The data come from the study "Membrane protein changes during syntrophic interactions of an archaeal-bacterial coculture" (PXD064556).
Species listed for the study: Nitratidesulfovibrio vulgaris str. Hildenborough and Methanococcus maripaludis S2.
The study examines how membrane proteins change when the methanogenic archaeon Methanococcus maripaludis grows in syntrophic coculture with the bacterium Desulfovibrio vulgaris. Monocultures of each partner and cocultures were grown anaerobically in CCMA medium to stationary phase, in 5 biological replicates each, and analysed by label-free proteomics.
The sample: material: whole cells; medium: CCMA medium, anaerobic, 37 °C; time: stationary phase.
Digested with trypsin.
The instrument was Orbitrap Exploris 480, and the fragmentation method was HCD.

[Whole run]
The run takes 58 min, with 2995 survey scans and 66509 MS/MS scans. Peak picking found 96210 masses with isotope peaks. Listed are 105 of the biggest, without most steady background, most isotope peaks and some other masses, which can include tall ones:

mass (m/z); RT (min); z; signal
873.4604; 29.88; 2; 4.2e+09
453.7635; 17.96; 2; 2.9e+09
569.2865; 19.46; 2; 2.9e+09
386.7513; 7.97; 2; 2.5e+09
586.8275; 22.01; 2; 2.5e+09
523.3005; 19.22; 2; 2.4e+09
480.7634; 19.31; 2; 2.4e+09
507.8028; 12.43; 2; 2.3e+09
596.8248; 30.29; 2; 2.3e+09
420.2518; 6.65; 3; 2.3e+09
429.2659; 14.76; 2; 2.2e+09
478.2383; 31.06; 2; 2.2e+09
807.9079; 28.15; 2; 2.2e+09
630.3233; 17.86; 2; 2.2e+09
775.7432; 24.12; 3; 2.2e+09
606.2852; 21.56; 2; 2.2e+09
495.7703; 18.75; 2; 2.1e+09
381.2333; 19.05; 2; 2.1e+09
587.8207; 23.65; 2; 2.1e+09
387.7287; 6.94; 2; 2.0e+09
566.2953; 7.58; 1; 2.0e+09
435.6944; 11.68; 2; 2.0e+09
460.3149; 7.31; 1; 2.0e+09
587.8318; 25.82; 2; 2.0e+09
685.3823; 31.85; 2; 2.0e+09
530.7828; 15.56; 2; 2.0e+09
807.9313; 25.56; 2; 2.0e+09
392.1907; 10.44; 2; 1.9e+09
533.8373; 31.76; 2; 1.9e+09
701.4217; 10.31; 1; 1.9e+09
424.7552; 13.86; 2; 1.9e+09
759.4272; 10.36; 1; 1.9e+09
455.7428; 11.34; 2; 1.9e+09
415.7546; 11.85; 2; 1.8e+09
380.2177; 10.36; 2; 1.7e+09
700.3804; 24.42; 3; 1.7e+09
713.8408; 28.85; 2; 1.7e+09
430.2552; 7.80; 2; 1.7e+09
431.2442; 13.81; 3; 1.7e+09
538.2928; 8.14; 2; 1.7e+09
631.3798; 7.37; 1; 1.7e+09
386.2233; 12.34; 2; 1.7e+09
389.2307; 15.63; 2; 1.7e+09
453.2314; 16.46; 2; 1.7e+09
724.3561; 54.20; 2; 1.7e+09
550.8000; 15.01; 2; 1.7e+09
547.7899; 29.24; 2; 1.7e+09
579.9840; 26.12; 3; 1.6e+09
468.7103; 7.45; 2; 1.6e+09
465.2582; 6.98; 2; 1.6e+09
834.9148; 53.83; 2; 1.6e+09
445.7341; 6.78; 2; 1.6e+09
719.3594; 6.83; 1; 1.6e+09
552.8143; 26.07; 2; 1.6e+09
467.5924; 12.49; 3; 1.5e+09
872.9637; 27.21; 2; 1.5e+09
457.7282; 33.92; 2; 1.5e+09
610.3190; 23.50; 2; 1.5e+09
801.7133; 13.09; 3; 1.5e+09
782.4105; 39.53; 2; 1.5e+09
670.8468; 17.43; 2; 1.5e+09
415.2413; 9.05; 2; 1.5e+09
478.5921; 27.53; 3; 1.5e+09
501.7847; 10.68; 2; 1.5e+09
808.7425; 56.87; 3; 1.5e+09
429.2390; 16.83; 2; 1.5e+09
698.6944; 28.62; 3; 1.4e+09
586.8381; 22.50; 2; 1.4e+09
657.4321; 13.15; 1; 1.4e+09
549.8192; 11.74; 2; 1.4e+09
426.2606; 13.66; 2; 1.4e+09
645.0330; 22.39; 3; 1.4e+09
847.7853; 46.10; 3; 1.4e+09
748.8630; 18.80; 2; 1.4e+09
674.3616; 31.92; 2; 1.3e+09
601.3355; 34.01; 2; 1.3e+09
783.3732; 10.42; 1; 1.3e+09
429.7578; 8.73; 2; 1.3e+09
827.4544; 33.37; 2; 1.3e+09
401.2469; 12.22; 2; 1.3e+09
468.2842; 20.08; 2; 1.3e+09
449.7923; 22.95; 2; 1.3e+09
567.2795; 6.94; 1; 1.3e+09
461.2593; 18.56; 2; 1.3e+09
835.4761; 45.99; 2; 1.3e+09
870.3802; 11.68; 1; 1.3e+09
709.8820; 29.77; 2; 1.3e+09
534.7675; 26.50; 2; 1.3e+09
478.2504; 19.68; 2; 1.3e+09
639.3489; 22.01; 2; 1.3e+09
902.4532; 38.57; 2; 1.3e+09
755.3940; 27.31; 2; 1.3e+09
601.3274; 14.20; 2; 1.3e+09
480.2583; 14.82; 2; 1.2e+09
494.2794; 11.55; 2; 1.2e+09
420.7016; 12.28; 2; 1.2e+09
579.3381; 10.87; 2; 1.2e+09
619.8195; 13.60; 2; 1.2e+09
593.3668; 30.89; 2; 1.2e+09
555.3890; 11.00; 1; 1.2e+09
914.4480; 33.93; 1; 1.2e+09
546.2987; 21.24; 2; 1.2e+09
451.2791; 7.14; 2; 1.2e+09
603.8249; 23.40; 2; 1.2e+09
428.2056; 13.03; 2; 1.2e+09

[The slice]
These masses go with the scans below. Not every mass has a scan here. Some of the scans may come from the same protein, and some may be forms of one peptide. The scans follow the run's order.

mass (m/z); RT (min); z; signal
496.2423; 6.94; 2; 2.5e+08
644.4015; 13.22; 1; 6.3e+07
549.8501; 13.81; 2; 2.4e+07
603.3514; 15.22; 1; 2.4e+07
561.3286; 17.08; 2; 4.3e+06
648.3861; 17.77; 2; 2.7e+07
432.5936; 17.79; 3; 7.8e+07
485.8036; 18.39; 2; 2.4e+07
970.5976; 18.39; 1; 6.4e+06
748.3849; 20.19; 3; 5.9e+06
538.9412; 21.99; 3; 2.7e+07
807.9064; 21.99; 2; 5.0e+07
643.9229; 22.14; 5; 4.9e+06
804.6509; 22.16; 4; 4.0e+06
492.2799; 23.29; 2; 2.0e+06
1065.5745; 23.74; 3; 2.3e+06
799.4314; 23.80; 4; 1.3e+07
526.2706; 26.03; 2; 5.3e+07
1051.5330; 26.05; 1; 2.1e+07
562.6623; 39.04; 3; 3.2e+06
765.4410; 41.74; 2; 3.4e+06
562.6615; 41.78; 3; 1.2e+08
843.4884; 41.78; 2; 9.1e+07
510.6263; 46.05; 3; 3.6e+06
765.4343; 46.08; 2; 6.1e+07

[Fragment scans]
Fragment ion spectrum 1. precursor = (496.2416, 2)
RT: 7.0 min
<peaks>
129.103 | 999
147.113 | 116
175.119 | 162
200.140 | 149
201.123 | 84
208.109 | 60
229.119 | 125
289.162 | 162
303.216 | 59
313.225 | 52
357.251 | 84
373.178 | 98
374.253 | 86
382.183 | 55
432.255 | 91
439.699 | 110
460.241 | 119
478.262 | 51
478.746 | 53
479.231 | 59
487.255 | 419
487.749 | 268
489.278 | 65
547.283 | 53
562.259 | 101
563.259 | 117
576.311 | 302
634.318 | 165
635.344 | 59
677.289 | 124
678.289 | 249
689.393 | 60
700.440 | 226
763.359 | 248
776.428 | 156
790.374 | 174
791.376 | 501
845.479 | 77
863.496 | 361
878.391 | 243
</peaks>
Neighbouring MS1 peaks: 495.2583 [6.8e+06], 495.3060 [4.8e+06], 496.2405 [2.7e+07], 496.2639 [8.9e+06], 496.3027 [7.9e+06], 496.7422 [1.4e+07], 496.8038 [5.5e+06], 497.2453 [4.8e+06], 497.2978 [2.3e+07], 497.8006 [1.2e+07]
Putative IDs: {"LDESDEKR": 0.99}
Source protein: Large ribosomal subunit protein uL24 (rpl24, Q6LXE2, Methanococcus maripaludis)
Annotated peaks: 175.119 (y1), 303.216 (y2), 432.255 (y3), 547.283 (y4), 634.318 (y5), 763.359 (y6), 382.183 (y6++), 878.391 (y7), 439.699 (y7++), 229.119 (b2), 373.178 (y6-H2O++), 201.123 (a2)

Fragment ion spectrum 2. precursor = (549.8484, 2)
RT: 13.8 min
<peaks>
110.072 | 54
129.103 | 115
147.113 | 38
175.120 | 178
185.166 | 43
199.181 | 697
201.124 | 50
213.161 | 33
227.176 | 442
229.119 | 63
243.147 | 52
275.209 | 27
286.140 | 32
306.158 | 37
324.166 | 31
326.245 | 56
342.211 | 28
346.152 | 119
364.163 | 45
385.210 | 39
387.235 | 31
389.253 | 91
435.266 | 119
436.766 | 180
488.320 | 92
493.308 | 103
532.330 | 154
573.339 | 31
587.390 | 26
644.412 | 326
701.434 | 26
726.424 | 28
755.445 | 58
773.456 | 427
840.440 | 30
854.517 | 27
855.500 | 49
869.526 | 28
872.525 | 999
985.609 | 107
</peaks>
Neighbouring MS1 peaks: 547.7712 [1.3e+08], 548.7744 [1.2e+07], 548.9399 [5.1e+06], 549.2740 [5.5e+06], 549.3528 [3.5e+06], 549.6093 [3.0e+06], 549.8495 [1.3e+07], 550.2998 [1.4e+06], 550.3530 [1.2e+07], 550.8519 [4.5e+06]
Putative IDs: {"IIVEGVVNKK": 0.99}
Source protein: Large ribosomal subunit protein uL24 (rpl24, Q6LXE2, Methanococcus maripaludis)
Annotated peaks: 147.113 (y1), 275.209 (y2), 389.253 (y3), 488.320 (y4), 587.390 (y5), 644.412 (y6), 773.456 (y7), 387.235 (y7++), 872.525 (y8), 436.766 (y8++), 985.609 (y9), 493.308 (y9++), 227.176 (b2), 326.245 (b3), 129.103 (y1-H2O), 755.445 (y7-H2O), 854.517 (y8-H2O), 855.500 (y8-NH3), 199.181 (a2), 185.166 (int IV-CO), 201.124 (int VE-CO), 213.161 (int IV), 229.119 (int VE), 243.147 (int NK), 286.140 (int VEG), 385.210 (int VEGV)

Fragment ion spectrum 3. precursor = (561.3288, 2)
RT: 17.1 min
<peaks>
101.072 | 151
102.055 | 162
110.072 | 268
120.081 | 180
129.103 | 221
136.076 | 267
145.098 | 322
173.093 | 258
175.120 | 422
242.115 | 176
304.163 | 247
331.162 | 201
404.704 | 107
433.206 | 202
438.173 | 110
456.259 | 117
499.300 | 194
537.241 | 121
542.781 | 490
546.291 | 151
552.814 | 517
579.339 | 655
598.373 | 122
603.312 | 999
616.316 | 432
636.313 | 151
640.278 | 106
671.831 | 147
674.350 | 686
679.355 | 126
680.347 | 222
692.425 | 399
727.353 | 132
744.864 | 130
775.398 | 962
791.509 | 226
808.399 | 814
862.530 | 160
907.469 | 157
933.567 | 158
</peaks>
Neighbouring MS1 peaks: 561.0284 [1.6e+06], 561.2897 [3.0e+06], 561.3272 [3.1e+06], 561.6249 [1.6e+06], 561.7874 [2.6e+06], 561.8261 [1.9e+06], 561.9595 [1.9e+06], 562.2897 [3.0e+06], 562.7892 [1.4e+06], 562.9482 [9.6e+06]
Putative IDs: {"STAAVLPLGHR": 0.99}
Source protein: Endolytic murein transglycosylase (mltG, Q726N7, Nitratidesulfovibrio vulgaris)
Annotated peaks: 175.120 (y1), 579.339 (y5), 692.425 (y6), 862.530 (y8), 933.567 (y9), 331.162 (b4), 242.115 (b3-H2O), 552.814 (precursor-NH3++), 110.072 (immonium H)
Likely also present: ATVVHGNEVTAGLEER, charge 3, m/z 561.29; its peaks: 173.093 (b2), 304.163 (y2), 433.206 (y3), 546.291 (y4), 603.312 (y5), 674.350 (y6), 679.355 (b7), 775.398 (y7), 808.399 (b8), 907.469 (b9)

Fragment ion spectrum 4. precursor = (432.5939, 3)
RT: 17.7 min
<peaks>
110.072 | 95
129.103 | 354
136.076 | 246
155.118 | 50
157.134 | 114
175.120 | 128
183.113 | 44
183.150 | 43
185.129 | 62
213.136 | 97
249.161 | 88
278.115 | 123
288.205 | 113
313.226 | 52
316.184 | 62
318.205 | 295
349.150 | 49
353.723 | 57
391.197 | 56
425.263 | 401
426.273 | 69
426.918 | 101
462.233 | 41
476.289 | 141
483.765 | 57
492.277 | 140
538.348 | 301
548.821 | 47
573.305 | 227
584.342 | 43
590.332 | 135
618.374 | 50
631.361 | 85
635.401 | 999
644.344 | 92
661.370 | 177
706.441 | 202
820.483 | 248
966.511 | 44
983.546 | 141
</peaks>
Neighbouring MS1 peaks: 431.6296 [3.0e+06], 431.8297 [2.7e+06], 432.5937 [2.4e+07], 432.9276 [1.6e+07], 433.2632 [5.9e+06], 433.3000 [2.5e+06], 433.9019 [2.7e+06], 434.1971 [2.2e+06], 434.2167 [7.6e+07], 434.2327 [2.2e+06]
Putative IDs: {"KALYNAPLHLR": 0.99}
Source protein: Large ribosomal subunit protein uL24 (rpl24, Q6LXE2, Methanococcus maripaludis)
Annotated peaks: 175.120 (y1), 288.205 (y2), 425.263 (y3), 213.136 (y3++), 538.348 (y4), 635.401 (y5), 318.205 (y5++), 706.441 (y6), 353.723 (y6++), 820.483 (y7), 983.546 (y8), 492.277 (y8++), 548.821 (y9++), 584.342 (y10++), 313.226 (b3), 476.289 (b4), 590.332 (b5), 661.370 (b6), 618.374 (y5-NH3), 483.765 (y8-NH3++), 183.113 (b2-NH3), 573.305 (b5-NH3), 644.344 (b6-NH3), 426.918 (precursor-NH3+++), 157.134 (int AL-CO), 185.129 (int AL), 278.115 (int YN), 349.150 (int YNA), 391.197 (int LYN), 462.233 (int ALYN), 110.072 (immonium H), 136.076 (immonium Y)

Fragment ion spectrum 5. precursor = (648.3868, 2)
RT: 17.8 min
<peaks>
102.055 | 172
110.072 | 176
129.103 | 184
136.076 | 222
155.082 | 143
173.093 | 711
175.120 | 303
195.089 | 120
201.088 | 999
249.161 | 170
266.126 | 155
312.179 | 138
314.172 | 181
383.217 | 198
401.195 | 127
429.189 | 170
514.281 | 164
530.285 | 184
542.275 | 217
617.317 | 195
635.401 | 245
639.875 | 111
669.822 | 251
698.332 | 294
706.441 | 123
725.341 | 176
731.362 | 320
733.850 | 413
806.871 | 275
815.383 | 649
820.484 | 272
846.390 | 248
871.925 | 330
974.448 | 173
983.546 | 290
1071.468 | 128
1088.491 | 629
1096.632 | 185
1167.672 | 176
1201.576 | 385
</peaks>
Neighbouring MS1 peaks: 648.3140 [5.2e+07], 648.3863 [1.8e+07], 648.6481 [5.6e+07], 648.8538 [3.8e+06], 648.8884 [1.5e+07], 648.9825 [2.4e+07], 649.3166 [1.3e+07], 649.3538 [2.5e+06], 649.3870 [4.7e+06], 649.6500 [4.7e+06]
Same neutral mass as scan 4, in a different charge state and at about the same time. Shared peaks include scan 4's y1, y5, y6, y7 and y8.
Putative IDs: {"KALYNAPLHLR": 0.99}
Source protein: Large ribosomal subunit protein uL24 (rpl24, Q6LXE2, Methanococcus maripaludis)
Annotated peaks: 175.120 (y1), 635.401 (y5), 706.441 (y6), 820.484 (y7), 983.546 (y8), 1096.632 (y9), 1167.672 (y10), 639.875 (precursor-NH3++), 110.072 (immonium H), 136.076 (immonium Y)
Likely also present: AEIYAGHLNQDNSFAHR, charge 3, m/z 648.31; its peaks: 201.088 (b2), 312.179 (y2), 314.172 (b3), 383.217 (y3), 530.285 (y4), 617.317 (y5), 731.362 (y6), 846.390 (y7), 974.448 (y8), 1088.491 (y9), 1201.576 (y10)

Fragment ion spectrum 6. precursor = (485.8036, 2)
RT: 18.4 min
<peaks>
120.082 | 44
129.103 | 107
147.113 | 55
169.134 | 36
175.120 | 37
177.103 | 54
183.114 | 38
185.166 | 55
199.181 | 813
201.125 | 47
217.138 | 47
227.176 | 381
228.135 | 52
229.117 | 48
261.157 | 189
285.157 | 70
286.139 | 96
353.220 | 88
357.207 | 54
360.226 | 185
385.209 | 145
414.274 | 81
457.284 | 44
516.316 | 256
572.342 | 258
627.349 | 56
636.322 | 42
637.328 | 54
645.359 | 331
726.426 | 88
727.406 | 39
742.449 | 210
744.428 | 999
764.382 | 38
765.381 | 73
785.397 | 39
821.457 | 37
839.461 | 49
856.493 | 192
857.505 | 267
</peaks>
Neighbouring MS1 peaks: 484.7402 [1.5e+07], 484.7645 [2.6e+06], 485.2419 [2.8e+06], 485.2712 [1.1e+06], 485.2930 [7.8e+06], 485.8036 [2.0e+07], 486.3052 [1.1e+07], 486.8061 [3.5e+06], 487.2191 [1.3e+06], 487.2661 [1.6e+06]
Relative to scan 2, the neutral mass is about 128.09 Da lighter. Recurring here: that scan's b2 and y1. Moved by the same mass: scan 2's y3 to 261.157 (y2 here), y4 to 360.226 (y3 here), y6 to 516.316 (y5 here), y7 to 645.359 (y6 here), y8 to 744.428 (y7 here).
Putative IDs: {"IIVEGVVNK": 0.99}
Source protein: Large ribosomal subunit protein uL24 (rpl24, Q6LXE2, Methanococcus maripaludis)
Annotated peaks: 147.113 (y1), 261.157 (y2), 360.226 (y3), 516.316 (y5), 645.359 (y6), 744.428 (y7), 857.505 (y8), 227.176 (b2), 129.103 (y1-H2O), 627.349 (y6-H2O), 727.406 (y7-NH3), 199.181 (a2), 201.125 (int VE-CO), 229.117 (int VE), 286.139 (int VEG), 385.209 (int VEGV)
Likely also present: INGISAGPIK, charge 2, m/z 485.29; its peaks: 228.135 (b2), 285.157 (b3), 414.274 (y4), 572.342 (y6), 742.449 (y8), 856.493 (y9)

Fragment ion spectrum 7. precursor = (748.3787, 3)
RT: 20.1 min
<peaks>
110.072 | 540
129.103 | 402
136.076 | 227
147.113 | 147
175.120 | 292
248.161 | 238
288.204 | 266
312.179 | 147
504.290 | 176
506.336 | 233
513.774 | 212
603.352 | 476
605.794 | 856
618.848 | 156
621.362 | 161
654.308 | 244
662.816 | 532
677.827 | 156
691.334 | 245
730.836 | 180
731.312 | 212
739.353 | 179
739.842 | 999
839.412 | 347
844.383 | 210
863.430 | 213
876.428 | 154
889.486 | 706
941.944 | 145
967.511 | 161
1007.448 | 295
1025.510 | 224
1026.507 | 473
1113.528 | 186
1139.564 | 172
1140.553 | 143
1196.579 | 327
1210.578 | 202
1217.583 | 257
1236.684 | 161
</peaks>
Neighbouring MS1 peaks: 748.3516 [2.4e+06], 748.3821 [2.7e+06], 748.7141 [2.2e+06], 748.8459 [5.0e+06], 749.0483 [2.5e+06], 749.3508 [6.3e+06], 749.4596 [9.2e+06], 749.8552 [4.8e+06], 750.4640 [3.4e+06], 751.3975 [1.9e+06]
Putative IDs: {"KQDGNETAYPIHPSNVMITK": 0.90}
Source protein: Large ribosomal subunit protein uL24 (rpl24, Q6LXE2, Methanococcus maripaludis)
Annotated peaks: 147.113 (y1), 248.161 (y2), 889.486 (y8), 513.774 (y9++), 1236.684 (y11), 618.848 (y11++), 844.383 (b8), 1007.448 (b9), 1217.583 (b11), 677.827 (b12++), 876.428 (b16++), 941.944 (b17++), 129.103 (y1-H2O), 110.072 (immonium H), 136.076 (immonium Y)

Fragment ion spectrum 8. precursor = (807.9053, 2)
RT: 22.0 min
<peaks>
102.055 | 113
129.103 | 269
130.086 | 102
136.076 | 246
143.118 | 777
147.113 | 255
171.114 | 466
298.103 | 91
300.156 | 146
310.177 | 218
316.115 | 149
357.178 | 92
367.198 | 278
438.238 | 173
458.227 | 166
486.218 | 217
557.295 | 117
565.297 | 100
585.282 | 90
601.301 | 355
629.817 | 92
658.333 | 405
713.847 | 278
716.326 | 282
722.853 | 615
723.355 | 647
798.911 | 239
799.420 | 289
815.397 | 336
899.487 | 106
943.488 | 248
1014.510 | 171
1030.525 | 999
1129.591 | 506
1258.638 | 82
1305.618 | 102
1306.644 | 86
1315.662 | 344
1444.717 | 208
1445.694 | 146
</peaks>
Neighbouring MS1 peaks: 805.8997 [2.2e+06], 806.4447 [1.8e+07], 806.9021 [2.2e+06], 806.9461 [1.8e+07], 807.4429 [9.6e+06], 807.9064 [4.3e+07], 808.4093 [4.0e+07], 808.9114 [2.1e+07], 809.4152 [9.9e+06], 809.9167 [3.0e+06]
Putative IDs: {"GIEGEVSKVDYAGYK": 0.99}
Source protein: Large ribosomal subunit protein uL24 (rpl24, Q6LXE2, Methanococcus maripaludis)
Annotated peaks: 147.113 (y1), 310.177 (y2), 367.198 (y3), 438.238 (y4), 601.301 (y5), 716.326 (y6), 815.397 (y7), 943.488 (y8), 1030.525 (y9), 1129.591 (y10), 565.297 (y10++), 1258.638 (y11), 629.817 (y11++), 1315.662 (y12), 658.333 (y12++), 1444.717 (y13), 722.853 (y13++), 171.114 (b2), 300.156 (b3), 357.178 (b4), 486.218 (b5), 585.282 (b6), 899.487 (b9), 1014.510 (b10), 129.103 (y1-H2O), 130.086 (y1-NH3), 713.847 (y13-H2O++), 143.118 (a2), 458.227 (a5), 557.295 (a6), 798.911 (precursor-H2O++), 298.103 (int EGE-H2O), 316.115 (int EGE), 102.055 (immonium E), 136.076 (immonium Y), 723.355 (y13++ iso1), 799.420 (precursor-H2O++ iso1)

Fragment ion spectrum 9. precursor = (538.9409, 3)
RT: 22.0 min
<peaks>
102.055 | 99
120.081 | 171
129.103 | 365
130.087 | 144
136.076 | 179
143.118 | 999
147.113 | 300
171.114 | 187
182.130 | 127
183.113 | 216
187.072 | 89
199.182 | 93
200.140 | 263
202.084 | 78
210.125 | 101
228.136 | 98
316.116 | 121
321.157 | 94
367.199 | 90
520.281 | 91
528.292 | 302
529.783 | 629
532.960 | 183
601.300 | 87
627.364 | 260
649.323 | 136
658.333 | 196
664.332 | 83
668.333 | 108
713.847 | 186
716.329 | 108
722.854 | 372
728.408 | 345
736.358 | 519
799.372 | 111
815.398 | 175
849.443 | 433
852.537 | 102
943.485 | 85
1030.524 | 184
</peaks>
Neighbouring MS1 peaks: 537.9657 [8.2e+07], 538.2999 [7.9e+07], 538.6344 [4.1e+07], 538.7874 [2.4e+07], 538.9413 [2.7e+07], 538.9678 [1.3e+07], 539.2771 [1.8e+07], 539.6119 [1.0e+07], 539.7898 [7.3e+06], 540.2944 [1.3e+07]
Same neutral mass as scan 8, at another charge and at about the same time. Shared peaks include that scan's y3, y5, y6, y7, y8, y9, y12++ and y13++.
Putative IDs: {"GIEGEVSKVDYAGYK": 0.99}
Source protein: Large ribosomal subunit protein uL24 (rpl24, Q6LXE2, Methanococcus maripaludis)
Annotated peaks: 147.113 (y1), 367.199 (y3), 601.300 (y5), 716.329 (y6), 815.398 (y7), 943.485 (y8), 1030.524 (y9), 658.333 (y12++), 722.854 (y13++), 171.114 (b2), 129.103 (y1-H2O), 130.087 (y1-NH3), 649.323 (y12-H2O++), 713.847 (y13-H2O++), 143.118 (a2), 187.072 (int EG), 316.116 (int EGE), 102.055 (immonium E), 136.076 (immonium Y)

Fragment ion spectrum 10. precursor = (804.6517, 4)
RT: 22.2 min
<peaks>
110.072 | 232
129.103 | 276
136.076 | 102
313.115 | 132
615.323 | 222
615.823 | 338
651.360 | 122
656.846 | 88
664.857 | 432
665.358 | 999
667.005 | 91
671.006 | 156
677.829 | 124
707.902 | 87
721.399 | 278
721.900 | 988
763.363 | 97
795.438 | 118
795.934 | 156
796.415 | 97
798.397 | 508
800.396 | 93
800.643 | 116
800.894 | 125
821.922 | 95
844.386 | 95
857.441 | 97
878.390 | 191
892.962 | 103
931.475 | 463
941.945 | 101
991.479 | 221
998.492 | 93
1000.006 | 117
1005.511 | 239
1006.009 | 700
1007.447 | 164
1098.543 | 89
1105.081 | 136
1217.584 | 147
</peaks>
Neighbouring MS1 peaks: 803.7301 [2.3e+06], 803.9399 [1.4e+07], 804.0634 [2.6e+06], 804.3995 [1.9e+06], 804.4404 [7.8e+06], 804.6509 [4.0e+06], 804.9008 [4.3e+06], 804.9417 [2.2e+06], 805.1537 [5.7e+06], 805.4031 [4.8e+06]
Compared with scan 7, the neutral mass is about 972.46 Da heavier. Shared peaks include scan 7's b8, b9, b11, b12++ and b17++. Moved by the same mass, divided by the ion's charge: scan 7's y9++ to 1000.006 (y17++ here), y11++ to 1105.081 (y19++ here).
Putative IDs: {"KQDGNETAYPIHPSNVMITKLDESDEKR": 0.90}
Source protein: Large ribosomal subunit protein uL24 (rpl24, Q6LXE2, Methanococcus maripaludis)
Annotated peaks: 763.363 (y6), 878.390 (y7), 991.479 (y8), 931.475 (y16++), 1000.006 (y17++), 667.005 (y17+++), 1105.081 (y19++), 844.386 (b8), 1007.447 (b9), 1217.584 (b11), 677.829 (b12++), 941.945 (b17++), 998.492 (b18++), 800.396 (precursor-NH3++++), 110.072 (immonium H), 136.076 (immonium Y), 800.643 (precursor-NH3++++ iso1), 800.894 (precursor-NH3++++ iso2)

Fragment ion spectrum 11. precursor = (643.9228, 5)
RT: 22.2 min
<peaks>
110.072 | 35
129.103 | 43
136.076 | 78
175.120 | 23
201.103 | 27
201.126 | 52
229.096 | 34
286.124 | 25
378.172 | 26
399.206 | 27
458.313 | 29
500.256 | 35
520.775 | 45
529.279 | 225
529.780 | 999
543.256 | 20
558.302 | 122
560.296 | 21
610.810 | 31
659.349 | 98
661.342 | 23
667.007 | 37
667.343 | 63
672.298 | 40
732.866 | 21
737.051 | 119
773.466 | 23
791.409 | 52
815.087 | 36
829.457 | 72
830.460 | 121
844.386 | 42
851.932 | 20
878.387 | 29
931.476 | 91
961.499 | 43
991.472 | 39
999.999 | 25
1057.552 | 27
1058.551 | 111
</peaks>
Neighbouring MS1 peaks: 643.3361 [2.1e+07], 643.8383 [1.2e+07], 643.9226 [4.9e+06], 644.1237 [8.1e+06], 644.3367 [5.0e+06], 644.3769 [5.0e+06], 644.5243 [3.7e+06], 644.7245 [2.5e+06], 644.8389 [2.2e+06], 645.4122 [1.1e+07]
The same neutral mass as scan 10, in a different charge state and at about the same time. The peaks in common include scan 10's b8, y7, y8, y16++, y17++ and y17+++.
Putative IDs: {"KQDGNETAYPIHPSNVMITKLDESDEKR": 0.99}
Source protein: Large ribosomal subunit protein uL24 (rpl24, Q6LXE2, Methanococcus maripaludis)
Annotated peaks: 175.120 (y1), 878.387 (y7), 991.472 (y8), 560.296 (y9++), 610.810 (y10++), 667.343 (y11++), 732.866 (y12++), 931.476 (y16++), 999.999 (y17++), 667.007 (y17+++), 737.051 (y19+++), 791.409 (y20+++), 815.087 (y21+++), 543.256 (b5), 672.298 (b6), 844.386 (b8), 529.279 (y4-H2O), 378.172 (b7-H2O++), 110.072 (immonium H), 136.076 (immonium Y)
Likely also present: EVPMGLTPASAGR, charge 2, m/z 643.34; its peaks: 558.302 (y6), 659.349 (y7), 829.457 (y9), 1057.552 (y11)

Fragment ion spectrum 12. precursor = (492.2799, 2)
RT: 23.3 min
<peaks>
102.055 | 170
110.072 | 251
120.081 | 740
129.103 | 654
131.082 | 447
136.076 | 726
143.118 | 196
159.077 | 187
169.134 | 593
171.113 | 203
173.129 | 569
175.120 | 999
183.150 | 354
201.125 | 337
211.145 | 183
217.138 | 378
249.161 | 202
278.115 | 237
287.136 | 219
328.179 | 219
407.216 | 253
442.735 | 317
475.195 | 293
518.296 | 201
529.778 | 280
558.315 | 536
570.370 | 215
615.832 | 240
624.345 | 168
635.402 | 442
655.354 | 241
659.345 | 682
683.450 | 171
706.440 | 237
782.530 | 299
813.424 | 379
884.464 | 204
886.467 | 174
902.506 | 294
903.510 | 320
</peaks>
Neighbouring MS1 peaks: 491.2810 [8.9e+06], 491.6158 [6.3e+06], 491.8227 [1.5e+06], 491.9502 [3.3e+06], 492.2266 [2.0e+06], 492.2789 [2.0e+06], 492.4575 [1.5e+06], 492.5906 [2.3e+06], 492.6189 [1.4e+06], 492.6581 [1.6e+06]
Putative IDs: {"YNAPLHLR": 0.35}
Source protein: Large ribosomal subunit protein uL24 (rpl24, Q6LXE2, Methanococcus maripaludis), if the peptide is right
Annotated peaks: 175.120 (y1), 635.402 (y5), 706.440 (y6), 278.115 (b2), 110.072 (immonium H), 136.076 (immonium Y)

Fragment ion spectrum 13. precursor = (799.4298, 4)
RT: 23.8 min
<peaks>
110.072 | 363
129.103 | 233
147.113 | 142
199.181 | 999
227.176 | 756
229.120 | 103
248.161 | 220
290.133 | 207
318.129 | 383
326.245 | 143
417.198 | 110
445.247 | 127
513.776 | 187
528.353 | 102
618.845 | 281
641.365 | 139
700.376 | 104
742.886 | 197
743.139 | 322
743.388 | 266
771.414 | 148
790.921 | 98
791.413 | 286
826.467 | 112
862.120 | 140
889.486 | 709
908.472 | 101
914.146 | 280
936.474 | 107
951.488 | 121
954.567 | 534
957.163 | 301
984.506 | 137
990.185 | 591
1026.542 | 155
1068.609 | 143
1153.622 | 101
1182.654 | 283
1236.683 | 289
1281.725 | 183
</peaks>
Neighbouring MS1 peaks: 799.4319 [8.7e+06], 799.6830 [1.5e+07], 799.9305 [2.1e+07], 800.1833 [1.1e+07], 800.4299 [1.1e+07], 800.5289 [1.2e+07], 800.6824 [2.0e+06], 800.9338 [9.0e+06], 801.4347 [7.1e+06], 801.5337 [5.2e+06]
Relative to scan 7, this peptide measures about 951.58 Da heavier. Shared peaks include scan 7's y1, y2, y8, y9++, y11 and y11++. Shifted by that mass, divided by the ion's charge: scan 7's b12++ to 1153.622 (b21++ here).
Putative IDs: {"IIVEGVVNKKQDGNETAYPIHPSNVMITK": 0.90}
Source protein: Large ribosomal subunit protein uL24 (rpl24, Q6LXE2, Methanococcus maripaludis)
Annotated peaks: 147.113 (y1), 248.161 (y2), 889.486 (y8), 445.247 (y8++), 1026.542 (y9), 513.776 (y9++), 1236.683 (y11), 618.845 (y11++), 700.376 (y12++), 936.474 (y17++), 862.120 (y23+++), 914.146 (y25+++), 957.163 (y26+++), 990.185 (y27+++), 742.886 (y27++++), 227.176 (b2), 326.245 (b3), 1153.622 (b21++), 129.103 (y1-H2O), 199.181 (a2), 229.120 (int VE), 110.072 (immonium H), 743.139 (y27++++ iso1), 743.388 (y27++++ iso2)
Likely also present: MWVNNPELSPVGKK, charge 2, m/z 799.93; its peaks: 318.129 (b2), 417.198 (b3), 528.353 (y5), 954.567 (y9), 1068.609 (y10), 1182.654 (y11), 1281.725 (y12)

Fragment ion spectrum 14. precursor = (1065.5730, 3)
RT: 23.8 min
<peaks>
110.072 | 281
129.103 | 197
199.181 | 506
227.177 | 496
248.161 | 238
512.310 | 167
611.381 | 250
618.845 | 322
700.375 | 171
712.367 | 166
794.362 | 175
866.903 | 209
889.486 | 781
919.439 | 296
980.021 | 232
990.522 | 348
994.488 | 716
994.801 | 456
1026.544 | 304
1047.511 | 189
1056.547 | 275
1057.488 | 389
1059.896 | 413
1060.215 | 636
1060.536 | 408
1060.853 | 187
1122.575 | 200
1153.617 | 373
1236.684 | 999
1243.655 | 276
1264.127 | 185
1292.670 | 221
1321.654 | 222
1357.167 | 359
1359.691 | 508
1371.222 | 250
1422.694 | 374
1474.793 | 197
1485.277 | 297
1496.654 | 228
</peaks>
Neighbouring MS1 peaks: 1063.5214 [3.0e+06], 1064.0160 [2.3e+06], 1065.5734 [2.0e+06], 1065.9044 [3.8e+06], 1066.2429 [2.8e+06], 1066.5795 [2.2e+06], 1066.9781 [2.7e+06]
Same neutral mass as scan 13, at another charge and at about the same time. The peaks in common include scan 13's b2, b21++, y2, y8, y9, y11, y11++ and y12++.
Putative IDs: {"IIVEGVVNKKQDGNETAYPIHPSNVMITK": 0.90}
Source protein: Large ribosomal subunit protein uL24 (rpl24, Q6LXE2, Methanococcus maripaludis)
Annotated peaks: 248.161 (y2), 889.486 (y8), 1026.544 (y9), 1236.684 (y11), 618.845 (y11++), 700.375 (y12++), 1292.670 (y23++), 227.177 (b2), 512.310 (b5), 611.381 (b6), 980.021 (b18++), 1153.617 (b21++), 129.103 (y1-H2O), 199.181 (a2), 1059.896 (precursor-NH3+++), 110.072 (immonium H)

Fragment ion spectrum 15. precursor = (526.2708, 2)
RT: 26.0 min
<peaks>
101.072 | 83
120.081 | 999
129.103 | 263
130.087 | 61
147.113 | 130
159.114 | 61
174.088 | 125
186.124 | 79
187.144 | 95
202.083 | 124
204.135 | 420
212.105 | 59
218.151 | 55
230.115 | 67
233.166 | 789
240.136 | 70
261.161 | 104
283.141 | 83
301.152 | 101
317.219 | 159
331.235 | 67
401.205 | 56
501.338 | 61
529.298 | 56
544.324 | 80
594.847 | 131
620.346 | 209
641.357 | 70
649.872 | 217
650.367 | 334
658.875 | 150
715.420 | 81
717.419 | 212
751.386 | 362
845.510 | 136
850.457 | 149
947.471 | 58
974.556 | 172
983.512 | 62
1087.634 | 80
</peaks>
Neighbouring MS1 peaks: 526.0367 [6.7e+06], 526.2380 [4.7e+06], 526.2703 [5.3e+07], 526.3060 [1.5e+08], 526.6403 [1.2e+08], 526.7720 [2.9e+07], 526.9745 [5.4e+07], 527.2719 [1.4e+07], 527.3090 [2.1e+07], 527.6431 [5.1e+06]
Putative IDs: {"NSVMSAMLAK": 0.99}
Source protein: Large ribosomal subunit protein uL24 (rpl24, Q6LXE2, Methanococcus maripaludis)
Annotated peaks: 147.113 (y1), 218.151 (y2), 331.235 (y3), 620.346 (y6), 751.386 (y7), 850.457 (y8), 202.083 (b2), 301.152 (b3), 129.103 (y1-H2O), 130.087 (y1-NH3), 283.141 (b3-H2O), 174.088 (a2)
Likely also present: FIQTIEKSEALIGK, charge 3, m/z 526.31; its peaks: 204.135 (y2), 261.161 (b2), 317.219 (y3), 501.338 (y5), 717.419 (y7), 845.510 (y8), 974.556 (y9), 1087.634 (y10)

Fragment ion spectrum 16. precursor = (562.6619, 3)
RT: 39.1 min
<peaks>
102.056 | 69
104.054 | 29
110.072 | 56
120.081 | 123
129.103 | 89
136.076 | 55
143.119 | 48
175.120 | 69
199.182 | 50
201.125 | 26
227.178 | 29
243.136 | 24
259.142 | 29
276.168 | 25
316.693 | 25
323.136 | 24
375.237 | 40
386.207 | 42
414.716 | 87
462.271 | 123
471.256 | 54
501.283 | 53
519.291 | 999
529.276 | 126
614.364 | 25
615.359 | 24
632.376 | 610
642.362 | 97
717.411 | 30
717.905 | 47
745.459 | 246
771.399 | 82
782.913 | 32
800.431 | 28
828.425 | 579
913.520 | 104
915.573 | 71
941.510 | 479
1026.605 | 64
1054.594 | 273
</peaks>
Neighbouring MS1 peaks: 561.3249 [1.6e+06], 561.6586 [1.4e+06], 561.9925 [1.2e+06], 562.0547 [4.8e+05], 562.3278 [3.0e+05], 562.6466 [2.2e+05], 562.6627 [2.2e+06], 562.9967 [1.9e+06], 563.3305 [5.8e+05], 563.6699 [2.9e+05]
Putative IDs: {"RGVSELEGLLLGSVTR": 0.99}
Source protein: Universal stress protein family (DVU_0893, Q72DN6, Nitratidesulfovibrio vulgaris)
Annotated peaks: 175.120 (y1), 276.168 (y2), 375.237 (y3), 462.271 (y4), 519.291 (y5), 632.376 (y6), 316.693 (y6++), 745.459 (y7), 915.573 (y9), 529.276 (b5), 642.362 (b6), 771.399 (b7), 386.207 (b7++), 828.425 (b8), 414.716 (b8++), 941.510 (b9), 471.256 (b9++), 1054.594 (b10), 259.142 (y2-NH3), 501.283 (y5-H2O), 614.364 (y6-H2O), 1026.605 (y10-H2O), 800.431 (a8), 913.520 (a9), 199.182 (int LL-CO), 201.125 (int VT), 227.178 (int LL), 243.136 (int EL), 102.056 (immonium E)

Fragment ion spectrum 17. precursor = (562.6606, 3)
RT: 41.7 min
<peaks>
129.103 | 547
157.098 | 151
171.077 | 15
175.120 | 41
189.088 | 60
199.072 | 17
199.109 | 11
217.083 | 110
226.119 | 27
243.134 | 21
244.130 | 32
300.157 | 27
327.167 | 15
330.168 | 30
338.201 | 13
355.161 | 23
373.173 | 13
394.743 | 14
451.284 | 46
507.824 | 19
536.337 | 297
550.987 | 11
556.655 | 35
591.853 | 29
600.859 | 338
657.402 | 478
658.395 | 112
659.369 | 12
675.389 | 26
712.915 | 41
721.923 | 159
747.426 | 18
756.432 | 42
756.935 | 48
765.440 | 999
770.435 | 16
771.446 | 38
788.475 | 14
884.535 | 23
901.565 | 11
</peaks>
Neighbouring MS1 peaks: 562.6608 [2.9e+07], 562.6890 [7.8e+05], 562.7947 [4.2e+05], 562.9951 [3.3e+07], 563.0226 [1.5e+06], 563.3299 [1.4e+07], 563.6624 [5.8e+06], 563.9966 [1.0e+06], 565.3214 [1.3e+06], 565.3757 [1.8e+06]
Putative IDs: {"GVSELEGLLLGSVTRR": 0.99}
Source protein: Universal stress protein family (DVU_0893, Q72DN6, Nitratidesulfovibrio vulgaris)
Annotated peaks: 175.120 (y1), 675.389 (y6), 338.201 (y6++), 788.475 (y7), 394.743 (y7++), 901.565 (y8), 451.284 (y8++), 507.824 (y9++), 536.337 (y10++), 600.859 (y11++), 657.402 (y12++), 721.923 (y13++), 765.440 (y14++), 157.098 (b2), 244.130 (b3), 373.173 (b4), 756.432 (b15++), 771.446 (y7-NH3), 884.535 (y8-NH3), 591.853 (y11-H2O++), 712.915 (y13-H2O++), 226.119 (b3-H2O), 355.161 (b4-H2O), 747.426 (b15-H2O++), 129.103 (a2), 556.655 (precursor-H2O+++), 189.088 (int SE-CO), 199.072 (int SE-H2O), 217.083 (int SE), 243.134 (int EL), 300.157 (int LEG), 330.168 (int SEL), 756.935 (b15++ iso1)

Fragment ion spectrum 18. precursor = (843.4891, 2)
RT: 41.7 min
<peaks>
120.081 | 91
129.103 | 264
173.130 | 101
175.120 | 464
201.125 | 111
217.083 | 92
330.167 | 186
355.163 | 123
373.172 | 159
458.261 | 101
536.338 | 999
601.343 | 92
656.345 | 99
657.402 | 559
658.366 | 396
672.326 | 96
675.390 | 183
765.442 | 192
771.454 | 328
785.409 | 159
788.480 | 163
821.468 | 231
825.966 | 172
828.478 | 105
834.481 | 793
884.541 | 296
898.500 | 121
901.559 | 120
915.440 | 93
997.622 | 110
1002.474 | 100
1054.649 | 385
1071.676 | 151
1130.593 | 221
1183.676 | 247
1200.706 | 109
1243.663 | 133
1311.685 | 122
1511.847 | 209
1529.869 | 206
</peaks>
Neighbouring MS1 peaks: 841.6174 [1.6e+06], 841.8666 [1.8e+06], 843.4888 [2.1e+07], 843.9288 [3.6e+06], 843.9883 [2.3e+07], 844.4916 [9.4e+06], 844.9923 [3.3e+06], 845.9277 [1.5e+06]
Same neutral mass as scan 17, in a different charge state and at about the same time. The peaks in common include scan 17's b4, y1, y6, y7, y8, y10++, y12++ and y14++.
Putative IDs: {"GVSELEGLLLGSVTRR": 0.99}
Source protein: Universal stress protein family (DVU_0893, Q72DN6, Nitratidesulfovibrio vulgaris)
Annotated peaks: 175.120 (y1), 675.390 (y6), 788.480 (y7), 901.559 (y8), 1071.676 (y10), 536.338 (y10++), 1200.706 (y11), 657.402 (y12++), 1529.869 (y14), 765.442 (y14++), 373.172 (b4), 672.326 (b7), 785.409 (b8), 898.500 (b9), 1511.847 (b15), 601.343 (y5-NH3), 658.366 (y6-NH3), 771.454 (y7-NH3), 884.541 (y8-NH3), 997.622 (y9-NH3), 1054.649 (y10-NH3), 1183.676 (y11-NH3), 355.163 (b4-H2O), 129.103 (a2), 834.481 (precursor-H2O++), 173.130 (int VT-CO), 201.125 (int VT), 217.083 (int SE), 330.167 (int SEL)

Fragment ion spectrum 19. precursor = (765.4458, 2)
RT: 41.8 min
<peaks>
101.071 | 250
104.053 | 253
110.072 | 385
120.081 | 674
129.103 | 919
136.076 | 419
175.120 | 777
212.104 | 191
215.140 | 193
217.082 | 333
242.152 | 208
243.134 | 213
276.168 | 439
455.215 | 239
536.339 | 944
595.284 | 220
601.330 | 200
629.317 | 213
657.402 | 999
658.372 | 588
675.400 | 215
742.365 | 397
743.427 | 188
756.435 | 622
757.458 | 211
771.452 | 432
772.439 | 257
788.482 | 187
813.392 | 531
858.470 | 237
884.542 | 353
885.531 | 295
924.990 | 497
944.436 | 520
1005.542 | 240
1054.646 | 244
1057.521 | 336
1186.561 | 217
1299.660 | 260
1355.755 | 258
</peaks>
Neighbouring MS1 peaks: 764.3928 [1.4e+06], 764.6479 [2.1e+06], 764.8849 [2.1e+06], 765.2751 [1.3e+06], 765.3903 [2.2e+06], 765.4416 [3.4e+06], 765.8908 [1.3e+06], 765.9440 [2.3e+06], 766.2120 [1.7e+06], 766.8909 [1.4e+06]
Compared with scan 17, the neutral mass is about 156.08 Da lighter. Shared peaks include that scan's y1, y6, y7, y10++ and y12++.
Putative IDs: {"SELEGLLLGSVTRR": 0.90}
Source protein: Universal stress protein family (DVU_0893, Q72DN6, Nitratidesulfovibrio vulgaris)
Annotated peaks: 175.120 (y1), 675.400 (y6), 788.482 (y7), 536.339 (y10++), 657.402 (y12++), 217.082 (b2), 629.317 (b6), 1355.755 (b13), 658.372 (y6-NH3), 771.452 (y7-NH3), 884.542 (y8-NH3), 1054.646 (y10-NH3), 756.435 (precursor-H2O++), 215.140 (int EL-CO), 243.134 (int EL)

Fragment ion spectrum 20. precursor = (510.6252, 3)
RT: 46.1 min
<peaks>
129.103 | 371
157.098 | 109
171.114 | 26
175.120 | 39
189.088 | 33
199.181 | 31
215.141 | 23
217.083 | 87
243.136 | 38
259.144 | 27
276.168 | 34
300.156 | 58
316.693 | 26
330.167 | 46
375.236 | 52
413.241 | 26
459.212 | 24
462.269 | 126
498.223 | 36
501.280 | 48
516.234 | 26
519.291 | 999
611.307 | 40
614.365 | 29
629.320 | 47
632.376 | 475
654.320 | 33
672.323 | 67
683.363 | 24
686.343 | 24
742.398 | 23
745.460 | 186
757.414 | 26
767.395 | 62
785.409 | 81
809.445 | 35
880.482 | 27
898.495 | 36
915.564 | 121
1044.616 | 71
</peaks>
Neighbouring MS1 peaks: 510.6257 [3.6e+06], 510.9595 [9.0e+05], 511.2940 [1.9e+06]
Against scan 17, the neutral mass is about 156.11 Da lighter. Recurring here: that scan's b2 and y1. Shifted by that mass, divided by the ion's charge: scan 17's y6 to 519.291 (y5 here), y7 to 632.376 (y6 here), y7++ to 316.693 (y6++ here), y8 to 745.460 (y7 here).
Putative IDs: {"GVSELEGLLLGSVTR": 0.99}
Source protein: Universal stress protein family (DVU_0893, Q72DN6, Nitratidesulfovibrio vulgaris)
Annotated peaks: 175.120 (y1), 276.168 (y2), 375.236 (y3), 462.269 (y4), 519.291 (y5), 632.376 (y6), 316.693 (y6++), 745.460 (y7), 915.564 (y9), 1044.616 (y10), 157.098 (b2), 672.323 (b7), 785.409 (b8), 898.495 (b9), 259.144 (y2-NH3), 501.280 (y5-H2O), 614.365 (y6-H2O), 767.395 (b8-H2O), 880.482 (b9-H2O), 129.103 (a2), 757.414 (a8), 171.114 (int GL), 189.088 (int SE-CO), 215.141 (int EL-CO), 217.083 (int SE), 243.136 (int EL), 300.156 (int LEG), 330.167 (int SEL), 413.241 (int LEGL), 459.212 (int SELE)

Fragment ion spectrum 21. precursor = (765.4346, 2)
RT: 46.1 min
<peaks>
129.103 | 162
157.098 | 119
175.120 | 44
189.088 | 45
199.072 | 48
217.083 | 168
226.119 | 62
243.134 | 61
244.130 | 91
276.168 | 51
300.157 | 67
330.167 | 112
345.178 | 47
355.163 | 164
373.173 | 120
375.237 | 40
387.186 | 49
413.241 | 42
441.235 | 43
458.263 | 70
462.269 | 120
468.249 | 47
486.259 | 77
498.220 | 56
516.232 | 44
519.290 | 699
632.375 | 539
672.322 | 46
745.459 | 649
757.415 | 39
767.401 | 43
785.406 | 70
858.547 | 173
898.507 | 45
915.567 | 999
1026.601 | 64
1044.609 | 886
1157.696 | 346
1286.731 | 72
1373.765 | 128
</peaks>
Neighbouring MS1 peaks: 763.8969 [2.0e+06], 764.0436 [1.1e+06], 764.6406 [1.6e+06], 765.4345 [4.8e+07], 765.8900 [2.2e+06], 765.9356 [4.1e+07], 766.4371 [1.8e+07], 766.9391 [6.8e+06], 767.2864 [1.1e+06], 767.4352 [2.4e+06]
The same neutral mass as scan 20, at another charge and at about the same time. Recurring here: that scan's y2, y3, y4, y5, y6, y7, y9 and y10.
Putative IDs: {"GVSELEGLLLGSVTR": 0.99}
Source protein: Universal stress protein family (DVU_0893, Q72DN6, Nitratidesulfovibrio vulgaris)
Annotated peaks: 175.120 (y1), 276.168 (y2), 375.237 (y3), 462.269 (y4), 519.290 (y5), 632.375 (y6), 745.459 (y7), 858.547 (y8), 915.567 (y9), 1044.609 (y10), 1157.696 (y11), 1286.731 (y12), 1373.765 (y13), 157.098 (b2), 244.130 (b3), 373.173 (b4), 486.259 (b5), 672.322 (b7), 785.406 (b8), 1026.601 (y10-H2O), 226.119 (b3-H2O), 355.163 (b4-H2O), 468.249 (b5-H2O), 767.401 (b8-H2O), 129.103 (a2), 345.178 (a4), 458.263 (a5), 757.415 (a8), 189.088 (int SE-CO), 199.072 (int SE-H2O), 217.083 (int SE), 243.134 (int EL), 300.157 (int LEG), 330.167 (int SEL), 413.241 (int LEGL)

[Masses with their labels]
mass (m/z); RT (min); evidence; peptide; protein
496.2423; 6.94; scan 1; LDESDEKR; rpl24
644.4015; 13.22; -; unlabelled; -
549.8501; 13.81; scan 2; IIVEGVVNKK; rpl24
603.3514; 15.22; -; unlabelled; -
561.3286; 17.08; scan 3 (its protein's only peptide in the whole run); STAAVLPLGHR; mltG (rests on one peptide)
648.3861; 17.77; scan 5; KALYNAPLHLR; rpl24
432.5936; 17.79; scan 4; KALYNAPLHLR; rpl24
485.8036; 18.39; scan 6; IIVEGVVNK; rpl24
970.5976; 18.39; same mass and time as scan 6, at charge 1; IIVEGVVNK; rpl24
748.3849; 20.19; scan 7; KQDGNETAYPIHPSNVMITK; rpl24
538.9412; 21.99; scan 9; GIEGEVSKVDYAGYK; rpl24
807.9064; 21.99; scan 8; GIEGEVSKVDYAGYK; rpl24
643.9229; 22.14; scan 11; KQDGNETAYPIHPSNVMITKLDESDEKR; rpl24
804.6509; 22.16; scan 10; KQDGNETAYPIHPSNVMITKLDESDEKR; rpl24
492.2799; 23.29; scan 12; YNAPLHLR (only a guess); rpl24, if the peptide is right
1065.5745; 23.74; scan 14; IIVEGVVNKKQDGNETAYPIHPSNVMITK; rpl24
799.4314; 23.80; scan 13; IIVEGVVNKKQDGNETAYPIHPSNVMITK; rpl24
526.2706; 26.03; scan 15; NSVMSAMLAK; rpl24
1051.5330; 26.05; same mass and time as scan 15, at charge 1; NSVMSAMLAK; rpl24
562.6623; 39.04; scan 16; RGVSELEGLLLGSVTR; Universal stress protein family (Q72DN6)
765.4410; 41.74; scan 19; SELEGLLLGSVTRR; Universal stress protein family (Q72DN6)
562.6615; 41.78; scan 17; GVSELEGLLLGSVTRR; Universal stress protein family (Q72DN6)
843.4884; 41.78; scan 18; GVSELEGLLLGSVTRR; Universal stress protein family (Q72DN6)
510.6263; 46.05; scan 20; GVSELEGLLLGSVTR; Universal stress protein family (Q72DN6)
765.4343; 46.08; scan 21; GVSELEGLLLGSVTR; Universal stress protein family (Q72DN6)

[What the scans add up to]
- Scans 1, 2, 4, 5, 6, 7, 8, 9, 10, 11, 13, 14 and 15: 9 peptides of Large ribosomal subunit protein uL24 (rpl24, Q6LXE2, Methanococcus maripaludis). These scans cover residues 14-34 and 62-113 of its 119 residues. Scan 12 may belong here too.
- Scans 16, 17, 18, 19, 20 and 21: 4 peptides of Universal stress protein family (DVU_0893, Q72DN6, Nitratidesulfovibrio vulgaris). These scans cover residues 131-147 of its 160 residues.